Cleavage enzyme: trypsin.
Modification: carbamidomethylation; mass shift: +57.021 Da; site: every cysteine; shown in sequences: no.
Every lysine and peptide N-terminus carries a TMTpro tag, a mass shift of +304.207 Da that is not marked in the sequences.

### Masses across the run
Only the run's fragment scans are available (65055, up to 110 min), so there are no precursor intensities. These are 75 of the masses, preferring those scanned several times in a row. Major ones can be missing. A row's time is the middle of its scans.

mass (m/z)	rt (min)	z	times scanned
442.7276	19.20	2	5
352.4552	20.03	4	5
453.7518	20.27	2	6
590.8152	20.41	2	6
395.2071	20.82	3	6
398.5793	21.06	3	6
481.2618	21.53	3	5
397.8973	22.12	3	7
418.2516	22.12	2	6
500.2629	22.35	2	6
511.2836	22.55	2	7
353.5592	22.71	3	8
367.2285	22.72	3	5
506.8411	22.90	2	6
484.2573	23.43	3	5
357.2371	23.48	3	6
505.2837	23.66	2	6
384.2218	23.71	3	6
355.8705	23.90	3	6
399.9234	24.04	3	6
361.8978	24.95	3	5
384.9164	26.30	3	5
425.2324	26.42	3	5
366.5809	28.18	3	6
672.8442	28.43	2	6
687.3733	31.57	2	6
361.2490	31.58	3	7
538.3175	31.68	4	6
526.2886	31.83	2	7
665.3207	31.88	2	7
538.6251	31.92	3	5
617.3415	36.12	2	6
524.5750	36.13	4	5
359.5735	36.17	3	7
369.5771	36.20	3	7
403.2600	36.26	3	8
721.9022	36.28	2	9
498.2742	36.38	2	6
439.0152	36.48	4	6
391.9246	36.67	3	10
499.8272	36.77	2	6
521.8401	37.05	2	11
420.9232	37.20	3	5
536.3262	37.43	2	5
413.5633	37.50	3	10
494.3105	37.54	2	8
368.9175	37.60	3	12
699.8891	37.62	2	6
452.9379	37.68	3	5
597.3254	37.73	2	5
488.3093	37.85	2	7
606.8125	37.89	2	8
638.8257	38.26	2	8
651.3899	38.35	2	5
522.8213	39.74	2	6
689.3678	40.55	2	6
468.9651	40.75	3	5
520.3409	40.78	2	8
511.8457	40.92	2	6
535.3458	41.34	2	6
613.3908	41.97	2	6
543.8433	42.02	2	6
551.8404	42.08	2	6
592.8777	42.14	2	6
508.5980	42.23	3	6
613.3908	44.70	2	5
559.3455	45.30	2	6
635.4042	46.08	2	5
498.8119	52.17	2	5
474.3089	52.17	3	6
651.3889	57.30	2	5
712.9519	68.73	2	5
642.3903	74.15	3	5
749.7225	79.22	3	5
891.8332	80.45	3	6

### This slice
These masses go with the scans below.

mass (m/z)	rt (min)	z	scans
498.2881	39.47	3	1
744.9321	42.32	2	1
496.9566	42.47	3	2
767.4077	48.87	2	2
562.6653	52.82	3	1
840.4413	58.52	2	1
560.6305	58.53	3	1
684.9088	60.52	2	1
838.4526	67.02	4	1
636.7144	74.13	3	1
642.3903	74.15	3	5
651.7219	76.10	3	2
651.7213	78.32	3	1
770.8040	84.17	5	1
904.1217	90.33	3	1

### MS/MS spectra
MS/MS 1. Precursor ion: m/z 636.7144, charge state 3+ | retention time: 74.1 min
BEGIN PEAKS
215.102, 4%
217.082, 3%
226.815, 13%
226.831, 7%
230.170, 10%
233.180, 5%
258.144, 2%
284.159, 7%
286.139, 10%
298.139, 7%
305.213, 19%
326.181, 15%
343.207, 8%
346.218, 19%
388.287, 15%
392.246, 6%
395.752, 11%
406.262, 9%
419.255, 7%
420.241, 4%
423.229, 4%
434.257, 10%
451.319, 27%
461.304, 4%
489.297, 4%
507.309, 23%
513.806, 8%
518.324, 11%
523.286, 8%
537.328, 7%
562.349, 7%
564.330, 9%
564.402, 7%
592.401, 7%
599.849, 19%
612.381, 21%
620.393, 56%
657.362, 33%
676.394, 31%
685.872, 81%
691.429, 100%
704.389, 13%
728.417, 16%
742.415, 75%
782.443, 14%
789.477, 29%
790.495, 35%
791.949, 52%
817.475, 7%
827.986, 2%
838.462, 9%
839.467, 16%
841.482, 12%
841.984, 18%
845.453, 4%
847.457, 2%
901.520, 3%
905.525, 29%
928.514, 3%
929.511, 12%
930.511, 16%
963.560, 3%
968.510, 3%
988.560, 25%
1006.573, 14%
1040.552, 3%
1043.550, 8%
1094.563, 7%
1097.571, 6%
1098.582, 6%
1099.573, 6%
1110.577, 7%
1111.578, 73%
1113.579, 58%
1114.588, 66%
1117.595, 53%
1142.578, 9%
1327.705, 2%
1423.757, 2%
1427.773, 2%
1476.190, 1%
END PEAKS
Best candidate: TTIAVDTIIN(-nh3)QK - 50%; else TTIAVDTIINQ(-nh3)K - 25%
These differ only in where the modification sits.
Identified fragments (first sequence): 286.139 is int AVD; 305.213 is tag ion; 406.262 is b1; 451.319 is y1; 489.297 is b2-H2O; 507.309 is b2; 562.349 is y2-NH3; 592.401 is a3; 620.393 is b3; 676.394 is y3; 691.429 is b4; 789.477 is y4; 790.495 is b5; 905.525 is b6; 988.560 is b7-H2O; 1006.573 is b7

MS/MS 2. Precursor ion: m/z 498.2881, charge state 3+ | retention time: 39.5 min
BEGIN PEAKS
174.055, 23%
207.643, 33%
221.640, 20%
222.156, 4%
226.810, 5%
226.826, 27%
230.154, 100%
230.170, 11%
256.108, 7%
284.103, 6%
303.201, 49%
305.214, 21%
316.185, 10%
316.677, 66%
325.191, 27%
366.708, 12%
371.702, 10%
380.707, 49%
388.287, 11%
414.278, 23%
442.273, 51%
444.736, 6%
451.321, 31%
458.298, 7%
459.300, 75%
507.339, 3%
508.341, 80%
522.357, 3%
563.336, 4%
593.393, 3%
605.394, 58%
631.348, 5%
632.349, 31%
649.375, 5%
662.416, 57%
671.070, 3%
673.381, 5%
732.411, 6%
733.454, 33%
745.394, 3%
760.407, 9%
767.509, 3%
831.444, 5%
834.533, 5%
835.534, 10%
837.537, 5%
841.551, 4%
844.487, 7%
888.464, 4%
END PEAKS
Best candidate: HW(kyn)QAGPGK - 90%
Identified fragments: 221.640 is b1++; 303.201 is y3++; 305.214 is tag ion; 316.677 is b2++; 371.702 is b3-H2O++; 380.707 is b3++; 414.278 is a1; 442.273 is b1; 444.736 is b5++; 451.321 is y1; 508.341 is y2; 605.394 is y3; 632.349 is b2; 662.416 is y4; 732.411 is a3; 733.454 is y5; 760.407 is b3; 831.444 is b4; 844.487 is y6-NH3; 888.464 is b5

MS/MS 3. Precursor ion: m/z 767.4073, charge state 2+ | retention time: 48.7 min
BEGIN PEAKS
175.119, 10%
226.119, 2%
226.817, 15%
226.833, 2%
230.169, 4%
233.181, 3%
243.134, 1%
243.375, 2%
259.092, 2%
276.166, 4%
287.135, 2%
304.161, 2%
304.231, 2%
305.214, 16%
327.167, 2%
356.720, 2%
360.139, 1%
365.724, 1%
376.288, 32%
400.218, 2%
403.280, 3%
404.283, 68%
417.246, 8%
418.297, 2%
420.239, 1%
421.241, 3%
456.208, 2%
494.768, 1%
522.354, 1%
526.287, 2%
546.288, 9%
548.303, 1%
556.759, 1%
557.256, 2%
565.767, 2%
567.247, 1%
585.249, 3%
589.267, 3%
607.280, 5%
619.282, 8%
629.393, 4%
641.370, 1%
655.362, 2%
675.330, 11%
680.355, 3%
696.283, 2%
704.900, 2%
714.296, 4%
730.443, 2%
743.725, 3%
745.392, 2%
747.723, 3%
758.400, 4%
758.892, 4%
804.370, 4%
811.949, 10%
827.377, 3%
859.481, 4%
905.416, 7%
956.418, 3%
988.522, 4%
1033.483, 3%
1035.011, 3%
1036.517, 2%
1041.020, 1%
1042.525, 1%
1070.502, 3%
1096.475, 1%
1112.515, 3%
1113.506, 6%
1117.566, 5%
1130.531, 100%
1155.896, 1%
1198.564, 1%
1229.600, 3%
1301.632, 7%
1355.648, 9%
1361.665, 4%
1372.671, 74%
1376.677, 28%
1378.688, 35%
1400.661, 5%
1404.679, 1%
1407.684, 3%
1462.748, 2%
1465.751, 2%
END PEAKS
Best candidate: VPQTEEELER - 99%
Identified fragments: 175.119 is y1; 226.119 is int PQ; 243.134 is int EL; 259.092 is int EE; 287.135 is y2-NH3; 304.161 is y2; 305.214 is tag ion; 327.167 is int PQT; 360.139 is int TEE; 376.288 is a1; 400.218 is y3-NH3; 404.283 is b1; 417.246 is y3; 456.208 is int PQTE; 546.288 is y4; 556.759 is y9-H2O++; 557.256 is y9-NH3++; 565.767 is y9++; 585.249 is int PQTEE; 629.393 is b3; 675.330 is y5; 714.296 is int PQTEEE; 730.443 is b4; 758.400 is p-H2O++; 758.892 is p-NH3++; 804.370 is y6; 859.481 is b5; 905.416 is y7; 988.522 is b6; 1033.483 is y8; 1112.515 is y9-H2O; 1113.506 is y9-NH3; 1117.566 is b7; 1130.531 is y9

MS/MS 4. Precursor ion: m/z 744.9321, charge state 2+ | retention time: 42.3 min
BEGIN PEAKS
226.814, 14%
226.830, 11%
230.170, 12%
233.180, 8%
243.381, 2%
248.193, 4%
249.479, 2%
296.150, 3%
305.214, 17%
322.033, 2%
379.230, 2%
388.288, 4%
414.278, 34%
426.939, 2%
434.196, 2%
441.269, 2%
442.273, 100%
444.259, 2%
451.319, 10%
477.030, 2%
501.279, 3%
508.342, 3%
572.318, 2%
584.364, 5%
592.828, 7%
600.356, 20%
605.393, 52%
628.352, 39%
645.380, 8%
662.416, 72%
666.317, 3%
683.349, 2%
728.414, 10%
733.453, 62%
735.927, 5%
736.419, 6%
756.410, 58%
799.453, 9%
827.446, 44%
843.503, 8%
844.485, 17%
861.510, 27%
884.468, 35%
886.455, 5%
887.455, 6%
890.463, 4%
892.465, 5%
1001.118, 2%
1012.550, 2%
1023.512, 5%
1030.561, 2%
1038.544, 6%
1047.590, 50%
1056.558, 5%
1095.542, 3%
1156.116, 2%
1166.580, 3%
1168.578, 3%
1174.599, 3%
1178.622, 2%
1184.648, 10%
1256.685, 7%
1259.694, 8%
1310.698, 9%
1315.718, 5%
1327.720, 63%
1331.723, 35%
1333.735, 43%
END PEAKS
Against scan 2, the neutral mass is about 3.99 Da lighter. Shared peaks include scan 2's b1, y1, y2, y3, y4 and y5. Moved by the same mass: that scan's b2 to 628.352, b3 to 756.410, b4 to 827.446, b5 to 884.468.
Best candidate: HWQAGPGK - 99%
Identified fragments: 305.214 is tag ion; 414.278 is a1; 442.273 is b1; 451.319 is y1; 508.342 is y2; 600.356 is a2; 605.393 is y3; 628.352 is b2; 662.416 is y4; 728.414 is a3; 733.453 is y5; 735.927 is p-H2O++; 736.419 is p-NH3++; 756.410 is b3; 799.453 is a4; 827.446 is b4; 844.485 is y6-NH3; 861.510 is y6; 884.468 is b5; 1030.561 is y7-NH3; 1038.544 is b7; 1047.590 is y7

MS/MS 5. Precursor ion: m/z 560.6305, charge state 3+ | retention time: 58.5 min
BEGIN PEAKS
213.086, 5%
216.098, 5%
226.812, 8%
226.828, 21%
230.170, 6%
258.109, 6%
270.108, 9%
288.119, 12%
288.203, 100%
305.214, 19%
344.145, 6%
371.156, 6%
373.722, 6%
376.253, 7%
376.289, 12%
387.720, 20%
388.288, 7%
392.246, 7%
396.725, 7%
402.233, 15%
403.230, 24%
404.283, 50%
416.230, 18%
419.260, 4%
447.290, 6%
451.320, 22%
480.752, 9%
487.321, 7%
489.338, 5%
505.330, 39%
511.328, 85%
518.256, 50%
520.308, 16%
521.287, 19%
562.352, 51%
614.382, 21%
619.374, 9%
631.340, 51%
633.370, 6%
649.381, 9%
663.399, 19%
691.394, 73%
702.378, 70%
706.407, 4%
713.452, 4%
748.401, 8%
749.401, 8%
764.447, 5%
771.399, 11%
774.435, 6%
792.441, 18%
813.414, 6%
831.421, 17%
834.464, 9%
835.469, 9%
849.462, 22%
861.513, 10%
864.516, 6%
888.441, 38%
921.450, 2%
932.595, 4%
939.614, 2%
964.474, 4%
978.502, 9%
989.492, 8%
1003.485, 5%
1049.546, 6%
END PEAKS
Best candidate: VTGETGEAIDDLR - 99%
Identified fragments: 258.109 is int GEA; 270.108 is int TGE-H2O; 288.119 is int TGE; 288.203 is y2; 305.214 is tag ion; 344.145 is int IDD; 376.289 is a1; 403.230 is y3; 404.283 is b1; 487.321 is b2-H2O; 505.330 is b2; 518.256 is y4; 562.352 is b3; 631.340 is y5; 663.399 is a4; 691.394 is b4; 702.378 is y6; 764.447 is a5; 774.435 is b5-H2O; 792.441 is b5; 813.414 is y7-H2O; 831.421 is y7; 849.462 is b6; 888.441 is y8; 978.502 is b7; 989.492 is y9; 1049.546 is b8
Apparently also in the isolation window: NTVSQMVYK/3 at m/z 559.99, with 451.320 is y1; 520.308 is b2; 614.382 is y2; 619.374 is b3; 706.407 is b4; 713.452 is y3; 834.464 is b5

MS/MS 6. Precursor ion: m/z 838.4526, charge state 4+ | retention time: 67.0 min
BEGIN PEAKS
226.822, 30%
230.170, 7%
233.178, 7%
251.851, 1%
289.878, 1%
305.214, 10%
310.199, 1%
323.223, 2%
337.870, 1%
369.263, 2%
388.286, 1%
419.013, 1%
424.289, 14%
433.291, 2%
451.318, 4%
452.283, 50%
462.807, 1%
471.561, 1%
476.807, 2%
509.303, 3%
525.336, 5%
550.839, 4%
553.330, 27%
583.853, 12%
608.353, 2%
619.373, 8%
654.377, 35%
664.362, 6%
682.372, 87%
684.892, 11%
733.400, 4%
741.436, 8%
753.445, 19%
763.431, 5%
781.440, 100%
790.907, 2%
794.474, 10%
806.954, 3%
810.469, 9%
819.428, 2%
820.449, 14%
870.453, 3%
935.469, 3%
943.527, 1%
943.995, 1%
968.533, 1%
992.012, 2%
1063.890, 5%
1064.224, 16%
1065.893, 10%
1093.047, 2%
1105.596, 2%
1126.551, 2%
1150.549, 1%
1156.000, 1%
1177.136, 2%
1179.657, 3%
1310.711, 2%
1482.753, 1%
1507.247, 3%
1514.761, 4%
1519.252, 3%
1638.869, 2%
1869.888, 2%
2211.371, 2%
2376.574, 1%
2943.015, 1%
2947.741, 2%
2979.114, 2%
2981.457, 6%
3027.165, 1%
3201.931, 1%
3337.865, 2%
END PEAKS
Best candidate: KQSVDAMLMTGDSYDCGKK - 90%
Identified fragments: 305.214 is tag ion; 369.263 is b1++; 424.289 is b2-H2O++; 433.291 is b2++; 451.318 is y1; 476.807 is b3++; 550.839 is y4++; 583.853 is b5++; 608.353 is y5++; 619.373 is b6++; 684.892 is b7++; 733.400 is y7++; 741.436 is b8++; 790.907 is y8++; 806.954 is b9++; 819.428 is y9++; 935.469 is y11++; 992.012 is y12++; 1093.047 is y14++; 1150.549 is y15++

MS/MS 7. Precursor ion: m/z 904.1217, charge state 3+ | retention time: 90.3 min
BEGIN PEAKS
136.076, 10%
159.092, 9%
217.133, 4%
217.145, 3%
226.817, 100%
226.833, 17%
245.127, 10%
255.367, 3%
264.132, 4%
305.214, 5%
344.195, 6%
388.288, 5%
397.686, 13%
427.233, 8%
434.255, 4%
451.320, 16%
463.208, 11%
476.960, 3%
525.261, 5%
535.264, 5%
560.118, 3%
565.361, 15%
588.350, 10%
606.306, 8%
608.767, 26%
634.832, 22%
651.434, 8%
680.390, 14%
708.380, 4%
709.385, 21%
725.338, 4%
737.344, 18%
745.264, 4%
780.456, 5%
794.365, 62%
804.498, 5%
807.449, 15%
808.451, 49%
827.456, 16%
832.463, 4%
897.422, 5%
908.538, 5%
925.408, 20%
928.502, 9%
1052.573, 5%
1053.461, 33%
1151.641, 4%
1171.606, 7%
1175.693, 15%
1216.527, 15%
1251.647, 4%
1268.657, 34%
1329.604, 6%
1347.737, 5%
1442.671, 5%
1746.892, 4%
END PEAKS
Best candidate: DDAMGMQYLIPGWTFDNK - 99%
Identified fragments: 136.076 is imm. Y; 159.092 is imm. W; 305.214 is tag ion; 451.320 is y1; 535.264 is b2; 565.361 is y2; 606.306 is b3; 634.832 is y8++; 680.390 is y3; 737.344 is b4; 794.365 is b5; 827.456 is y4; 925.408 is b6; 928.502 is y5; 1053.461 is b7; 1171.606 is y7; 1216.527 is b8; 1268.657 is y8; 1329.604 is b9
Apparently also in the isolation window: EGAFVPFVTLGDPGIEQSLK/3 at m/z 904.84, with 651.434 is y3; 709.385 is b4; 808.451 is b5; 908.538 is y5; 1052.573 is b7; 1151.641 is b8; 1175.693 is y8; 1347.737 is y10

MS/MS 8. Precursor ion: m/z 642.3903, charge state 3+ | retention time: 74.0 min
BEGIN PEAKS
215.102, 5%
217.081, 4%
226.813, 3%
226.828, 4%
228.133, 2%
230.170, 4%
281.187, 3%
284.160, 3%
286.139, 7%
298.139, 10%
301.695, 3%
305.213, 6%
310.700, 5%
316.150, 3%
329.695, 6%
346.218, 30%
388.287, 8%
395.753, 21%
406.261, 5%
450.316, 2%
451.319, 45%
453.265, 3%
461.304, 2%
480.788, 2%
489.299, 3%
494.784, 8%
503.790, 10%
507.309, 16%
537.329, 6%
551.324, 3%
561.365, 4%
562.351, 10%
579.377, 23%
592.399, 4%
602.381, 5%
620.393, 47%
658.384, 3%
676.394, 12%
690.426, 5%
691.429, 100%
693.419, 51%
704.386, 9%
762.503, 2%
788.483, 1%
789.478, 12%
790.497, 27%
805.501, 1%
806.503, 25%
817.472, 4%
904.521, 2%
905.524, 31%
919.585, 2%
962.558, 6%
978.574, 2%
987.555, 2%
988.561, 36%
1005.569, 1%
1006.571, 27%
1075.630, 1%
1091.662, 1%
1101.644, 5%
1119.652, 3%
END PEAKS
Best candidate: TTIAVDTIINQK - 99%
Identified fragments: 215.102 is int VD; 217.081 is int DT; 228.133 is int IN; 286.139 is int AVD; 298.139 is int VDT-H2O; 305.213 is tag ion; 316.150 is int VDT; 406.261 is b1; 451.319 is y1; 489.299 is b2-H2O; 507.309 is b2; 561.365 is y2-H2O; 562.351 is y2-NH3; 579.377 is y2; 592.399 is a3; 602.381 is b3-H2O; 620.393 is b3; 676.394 is y3-NH3; 691.429 is b4; 693.419 is y3; 762.503 is a5; 789.478 is y4-NH3; 790.497 is b5; 806.503 is y4; 905.524 is b6; 919.585 is y5; 978.574 is a7; 988.561 is b7-H2O; 1006.571 is b7; 1091.662 is a8; 1101.644 is b8-H2O; 1119.652 is b8

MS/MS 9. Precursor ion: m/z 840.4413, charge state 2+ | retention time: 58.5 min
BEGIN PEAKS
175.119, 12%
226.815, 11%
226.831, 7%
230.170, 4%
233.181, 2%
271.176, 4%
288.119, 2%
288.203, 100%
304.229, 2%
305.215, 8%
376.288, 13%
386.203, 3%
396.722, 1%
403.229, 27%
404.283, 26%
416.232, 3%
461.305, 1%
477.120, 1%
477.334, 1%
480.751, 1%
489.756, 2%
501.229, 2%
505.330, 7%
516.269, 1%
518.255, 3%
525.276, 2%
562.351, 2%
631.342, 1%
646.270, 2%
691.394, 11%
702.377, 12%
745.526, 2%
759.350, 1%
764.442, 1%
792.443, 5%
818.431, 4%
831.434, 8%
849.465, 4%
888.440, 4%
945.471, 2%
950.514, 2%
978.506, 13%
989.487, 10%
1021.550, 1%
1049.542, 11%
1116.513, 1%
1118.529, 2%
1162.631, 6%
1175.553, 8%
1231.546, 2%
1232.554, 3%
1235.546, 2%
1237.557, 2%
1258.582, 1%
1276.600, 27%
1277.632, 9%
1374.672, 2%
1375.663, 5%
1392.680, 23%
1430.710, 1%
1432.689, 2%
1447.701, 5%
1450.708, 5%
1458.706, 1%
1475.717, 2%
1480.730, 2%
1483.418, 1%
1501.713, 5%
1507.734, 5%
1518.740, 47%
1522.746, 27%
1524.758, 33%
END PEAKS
Same neutral mass as scan 5, in a different charge state and at about the same time. Shared peaks include that scan's b8, y2, y3, y4, y5, y6, y8 and y9.
Best candidate: VTGETGEAIDDLR - 99%
Identified fragments: 175.119 is y1; 271.176 is y2-NH3; 288.119 is int TGE; 288.203 is y2; 305.215 is tag ion; 376.288 is a1; 386.203 is y3-NH3; 403.229 is y3; 404.283 is b1; 477.334 is a2; 501.229 is y4-NH3; 505.330 is b2; 518.255 is y4; 562.351 is b3; 631.342 is y5; 691.394 is b4; 702.377 is y6; 764.442 is a5; 792.443 is b5; 849.465 is b6; 888.440 is y8; 950.514 is a7; 978.506 is b7; 989.487 is y9; 1021.550 is a8; 1049.542 is b8; 1118.529 is y10; 1162.631 is b9; 1175.553 is y11; 1258.582 is y12-H2O; 1276.600 is y12; 1374.672 is b11-H2O; 1392.680 is b11

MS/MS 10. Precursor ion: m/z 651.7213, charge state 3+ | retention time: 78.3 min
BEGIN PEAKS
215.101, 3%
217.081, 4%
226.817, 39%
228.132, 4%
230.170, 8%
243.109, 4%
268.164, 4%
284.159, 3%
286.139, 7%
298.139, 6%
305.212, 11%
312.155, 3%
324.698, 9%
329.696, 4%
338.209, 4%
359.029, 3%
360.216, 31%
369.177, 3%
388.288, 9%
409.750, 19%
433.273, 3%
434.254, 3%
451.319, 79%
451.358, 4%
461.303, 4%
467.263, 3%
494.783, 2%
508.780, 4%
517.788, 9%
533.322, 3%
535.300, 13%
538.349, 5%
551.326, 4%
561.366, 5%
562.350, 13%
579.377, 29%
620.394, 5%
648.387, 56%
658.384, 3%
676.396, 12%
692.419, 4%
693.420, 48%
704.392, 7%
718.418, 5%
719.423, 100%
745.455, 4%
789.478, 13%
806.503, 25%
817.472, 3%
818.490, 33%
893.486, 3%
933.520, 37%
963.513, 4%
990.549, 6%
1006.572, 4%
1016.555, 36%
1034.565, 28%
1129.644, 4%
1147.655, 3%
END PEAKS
Relative to scan 8, the neutral mass is about 27.99 Da heavier. The peaks in common include that scan's y1, y2, y3 and y4. Shifted by that mass: scan 8's b1 to 434.254, b2 to 535.300, b3 to 648.387, b4 to 719.423, b5 to 818.490.
Best candidate: T(fo)TIAVDTIINQK - 80%; else TT(fo)IAVDTIINQK - 5%
These differ only in where the modification sits.
Identified fragments (first sequence): 215.101 is int VD; 217.081 is int DT; 228.132 is int IN; 243.109 is int NQ; 286.139 is int AVD; 305.212 is tag ion; 434.254 is b1; 451.319 is y1; 535.300 is b2; 561.366 is y2-H2O; 562.350 is y2-NH3; 579.377 is y2; 620.394 is a3; 648.387 is b3; 676.396 is y3-NH3; 693.420 is y3; 719.423 is b4; 789.478 is y4-NH3; 806.503 is y4; 818.490 is b5; 933.520 is b6; 1006.572 is a7; 1016.555 is b7-H2O; 1034.565 is b7; 1129.644 is b8-H2O; 1147.655 is b8

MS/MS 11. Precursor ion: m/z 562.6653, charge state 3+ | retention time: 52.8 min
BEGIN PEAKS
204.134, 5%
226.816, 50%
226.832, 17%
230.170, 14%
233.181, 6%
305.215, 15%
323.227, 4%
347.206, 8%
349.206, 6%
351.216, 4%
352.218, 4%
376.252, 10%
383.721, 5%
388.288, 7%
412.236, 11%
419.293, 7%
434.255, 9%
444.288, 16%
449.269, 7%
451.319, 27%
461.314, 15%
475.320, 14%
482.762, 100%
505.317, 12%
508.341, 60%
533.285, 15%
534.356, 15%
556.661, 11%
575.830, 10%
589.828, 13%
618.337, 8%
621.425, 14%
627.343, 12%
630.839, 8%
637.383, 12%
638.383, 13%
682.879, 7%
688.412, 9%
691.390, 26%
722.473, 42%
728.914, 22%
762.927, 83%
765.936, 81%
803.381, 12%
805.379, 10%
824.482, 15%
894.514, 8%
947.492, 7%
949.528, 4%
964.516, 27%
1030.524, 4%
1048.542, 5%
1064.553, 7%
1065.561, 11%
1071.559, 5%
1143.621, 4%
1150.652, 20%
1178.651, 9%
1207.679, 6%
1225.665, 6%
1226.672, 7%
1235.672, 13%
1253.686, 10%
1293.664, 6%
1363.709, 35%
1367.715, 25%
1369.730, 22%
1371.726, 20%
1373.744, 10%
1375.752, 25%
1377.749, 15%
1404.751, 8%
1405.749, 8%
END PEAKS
Best candidate: RPFSGDTLGK - 99%
Identified fragments: 305.215 is tag ion; 451.319 is y1; 461.314 is b1; 482.762 is b6++; 508.341 is y2; 533.285 is b7++; 556.661 is p-H2O+++; 589.828 is b8++; 618.337 is b9++; 621.425 is y3; 688.412 is b3-NH3; 722.473 is y4; 894.514 is y6; 947.492 is b6-NH3; 964.516 is b6; 1048.542 is b7-NH3; 1065.561 is b7; 1150.652 is a8; 1178.651 is b8; 1207.679 is a9; 1225.665 is y9; 1226.672 is y9 isotope; 1235.672 is b9

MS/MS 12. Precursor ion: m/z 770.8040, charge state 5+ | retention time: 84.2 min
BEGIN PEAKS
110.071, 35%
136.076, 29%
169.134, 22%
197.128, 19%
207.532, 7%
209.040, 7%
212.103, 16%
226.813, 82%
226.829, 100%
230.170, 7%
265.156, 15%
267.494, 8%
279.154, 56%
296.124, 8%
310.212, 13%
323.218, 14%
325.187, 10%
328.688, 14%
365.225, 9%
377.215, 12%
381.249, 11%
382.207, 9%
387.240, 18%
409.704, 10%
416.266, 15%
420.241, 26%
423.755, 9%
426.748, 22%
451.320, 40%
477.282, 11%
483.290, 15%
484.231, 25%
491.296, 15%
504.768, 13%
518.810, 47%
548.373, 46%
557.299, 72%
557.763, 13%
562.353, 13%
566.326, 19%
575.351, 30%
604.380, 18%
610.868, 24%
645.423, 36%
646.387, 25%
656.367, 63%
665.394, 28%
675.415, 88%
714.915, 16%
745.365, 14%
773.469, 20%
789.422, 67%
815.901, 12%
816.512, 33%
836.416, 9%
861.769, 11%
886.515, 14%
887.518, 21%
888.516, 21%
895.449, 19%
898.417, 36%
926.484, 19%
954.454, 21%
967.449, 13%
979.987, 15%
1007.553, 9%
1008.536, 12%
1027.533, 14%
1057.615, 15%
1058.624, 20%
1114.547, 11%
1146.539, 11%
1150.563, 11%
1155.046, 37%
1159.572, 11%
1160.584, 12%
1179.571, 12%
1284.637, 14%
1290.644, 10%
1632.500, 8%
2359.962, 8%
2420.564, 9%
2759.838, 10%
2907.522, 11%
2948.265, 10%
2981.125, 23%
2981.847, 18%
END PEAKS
Best candidate: N(deam)HVPVLAIAAHIPSSEIGSGYFQETHPQELFR - 99%
Identified fragments: 110.071 is imm. H; 136.076 is imm. Y; 279.154 is b2++; 310.212 is int PVL; 328.688 is b3++; 377.215 is b4++; 381.249 is int PVLA; 420.241 is b1; 426.748 is b5++; 483.290 is b6++; 518.810 is b7++; 557.299 is b2; 575.351 is b8++; 610.868 is b9++; 646.387 is b10++; 656.367 is b3; 714.915 is b11++; 789.422 is y6; 898.417 is y15++; 926.484 is y7; 1027.533 is y8; 1146.539 is y20-NH3++; 1155.046 is y20++; 1284.637 is y10

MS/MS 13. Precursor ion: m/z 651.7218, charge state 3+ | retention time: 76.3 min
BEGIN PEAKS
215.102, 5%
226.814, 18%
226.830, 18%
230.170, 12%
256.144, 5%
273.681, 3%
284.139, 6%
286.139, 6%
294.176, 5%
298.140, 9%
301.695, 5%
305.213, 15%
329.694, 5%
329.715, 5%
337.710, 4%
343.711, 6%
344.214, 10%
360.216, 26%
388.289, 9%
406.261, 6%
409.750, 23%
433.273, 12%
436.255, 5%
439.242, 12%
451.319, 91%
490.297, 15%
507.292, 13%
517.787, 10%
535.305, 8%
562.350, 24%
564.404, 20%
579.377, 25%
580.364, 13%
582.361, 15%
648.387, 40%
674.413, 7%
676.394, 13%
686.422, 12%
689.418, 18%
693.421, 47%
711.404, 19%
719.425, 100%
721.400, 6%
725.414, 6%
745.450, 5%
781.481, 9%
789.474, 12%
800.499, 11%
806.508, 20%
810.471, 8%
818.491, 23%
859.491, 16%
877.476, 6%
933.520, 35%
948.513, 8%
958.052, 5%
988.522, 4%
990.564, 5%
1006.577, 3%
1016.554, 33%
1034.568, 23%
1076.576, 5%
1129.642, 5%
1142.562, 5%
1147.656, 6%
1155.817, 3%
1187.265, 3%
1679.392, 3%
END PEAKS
Relative to scan 8, this peptide measures about 27.99 Da heavier. Shared peaks include that scan's b1, y1, y2, y3 and y4. Moved by the same mass: that scan's b2 to 535.305, b3 to 648.387, b4 to 719.425, b5 to 818.491, b6 to 933.520.
Best candidate: TT(fo)IAVDTIINQK - 85%
Identified fragments: 215.102 is int VD; 286.139 is int AVD; 305.213 is tag ion; 406.261 is b1; 451.319 is y1; 535.305 is b2; 562.350 is y2-NH3; 579.377 is y2; 648.387 is b3; 676.394 is y3-NH3; 693.421 is y3; 719.425 is b4; 789.474 is y4-NH3; 806.508 is y4; 818.491 is b5; 933.520 is b6; 1006.577 is a7; 1016.554 is b7-H2O; 1034.568 is b7; 1129.642 is b8-H2O; 1147.656 is b8

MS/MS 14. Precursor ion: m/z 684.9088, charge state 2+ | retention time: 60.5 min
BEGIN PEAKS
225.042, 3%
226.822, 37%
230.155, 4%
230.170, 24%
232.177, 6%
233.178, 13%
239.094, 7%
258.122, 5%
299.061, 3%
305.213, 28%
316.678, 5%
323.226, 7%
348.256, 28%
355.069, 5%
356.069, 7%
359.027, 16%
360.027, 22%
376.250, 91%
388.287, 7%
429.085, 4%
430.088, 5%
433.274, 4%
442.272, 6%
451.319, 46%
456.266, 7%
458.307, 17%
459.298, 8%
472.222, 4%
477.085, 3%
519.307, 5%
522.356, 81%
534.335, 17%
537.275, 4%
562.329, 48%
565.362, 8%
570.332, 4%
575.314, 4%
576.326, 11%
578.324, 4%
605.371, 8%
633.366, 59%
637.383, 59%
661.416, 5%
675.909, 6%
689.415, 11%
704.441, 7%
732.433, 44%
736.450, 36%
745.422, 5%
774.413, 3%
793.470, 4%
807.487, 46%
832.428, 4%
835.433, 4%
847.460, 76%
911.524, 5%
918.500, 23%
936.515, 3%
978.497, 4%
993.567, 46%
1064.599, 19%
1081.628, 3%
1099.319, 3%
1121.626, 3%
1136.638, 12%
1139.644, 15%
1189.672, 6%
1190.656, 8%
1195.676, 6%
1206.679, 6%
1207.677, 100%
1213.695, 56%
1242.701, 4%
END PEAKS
Best candidate: AWAVDAK - 99%
Identified fragments: 258.122 is int WA; 305.213 is tag ion; 348.256 is a1; 376.250 is b1; 451.319 is y1; 522.356 is y2; 534.335 is a2; 562.329 is b2; 605.371 is a3; 633.366 is b3; 637.383 is y3; 675.909 is p-H2O++; 704.441 is a4; 732.433 is b4; 736.450 is y4; 807.487 is y5; 847.460 is b5; 918.500 is b6; 993.567 is y6

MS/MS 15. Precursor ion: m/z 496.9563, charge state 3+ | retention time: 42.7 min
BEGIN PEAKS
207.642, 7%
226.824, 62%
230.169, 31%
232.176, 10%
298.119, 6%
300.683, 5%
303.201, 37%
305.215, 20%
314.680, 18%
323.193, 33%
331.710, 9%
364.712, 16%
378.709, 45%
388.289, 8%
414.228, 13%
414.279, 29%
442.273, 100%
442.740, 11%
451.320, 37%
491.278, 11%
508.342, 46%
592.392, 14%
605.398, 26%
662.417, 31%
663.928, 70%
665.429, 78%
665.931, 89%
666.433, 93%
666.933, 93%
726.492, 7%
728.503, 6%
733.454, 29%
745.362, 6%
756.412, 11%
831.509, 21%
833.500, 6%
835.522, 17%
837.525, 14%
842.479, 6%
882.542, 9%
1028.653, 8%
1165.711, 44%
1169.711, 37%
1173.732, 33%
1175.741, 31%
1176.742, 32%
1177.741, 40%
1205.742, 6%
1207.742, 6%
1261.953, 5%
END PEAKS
Same neutral mass as scan 4, in a different charge state and at about the same time. Recurring here: scan 4's b1, b3, y1, y2, y3, y4 and y5.
Best candidate: HWQAGPGK - 99%
Identified fragments: 303.201 is y3++; 305.215 is tag ion; 314.680 is b2++; 331.710 is y4++; 378.709 is b3++; 414.228 is b4++; 414.279 is a1; 442.273 is b1; 442.740 is b5++; 451.320 is y1; 491.278 is p-NH3+++; 508.342 is y2; 605.398 is y3; 662.417 is y4; 733.454 is y5; 756.412 is b3

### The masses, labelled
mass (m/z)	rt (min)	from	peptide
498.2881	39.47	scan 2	HW(kyn)QAGPGK
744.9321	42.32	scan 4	HWQAGPGK
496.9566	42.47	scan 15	HWQAGPGK
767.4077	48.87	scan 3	VPQTEEELER
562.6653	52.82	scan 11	RPFSGDTLGK
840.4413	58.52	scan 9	VTGETGEAIDDLR
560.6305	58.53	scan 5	VTGETGEAIDDLR
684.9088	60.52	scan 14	AWAVDAK
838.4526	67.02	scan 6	KQSVDAMLMTGDSYDCGKK
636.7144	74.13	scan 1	TTIAVDTIIN(-nh3)QK (uncertain)
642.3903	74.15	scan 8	TTIAVDTIINQK
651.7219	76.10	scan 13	TT(fo)IAVDTIINQK
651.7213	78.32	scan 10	T(fo)TIAVDTIINQK (site uncertain)
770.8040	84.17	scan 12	N(deam)HVPVLAIAAHIPSSEIGSGYFQETHPQELFR
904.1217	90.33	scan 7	DDAMGMQYLIPGWTFDNK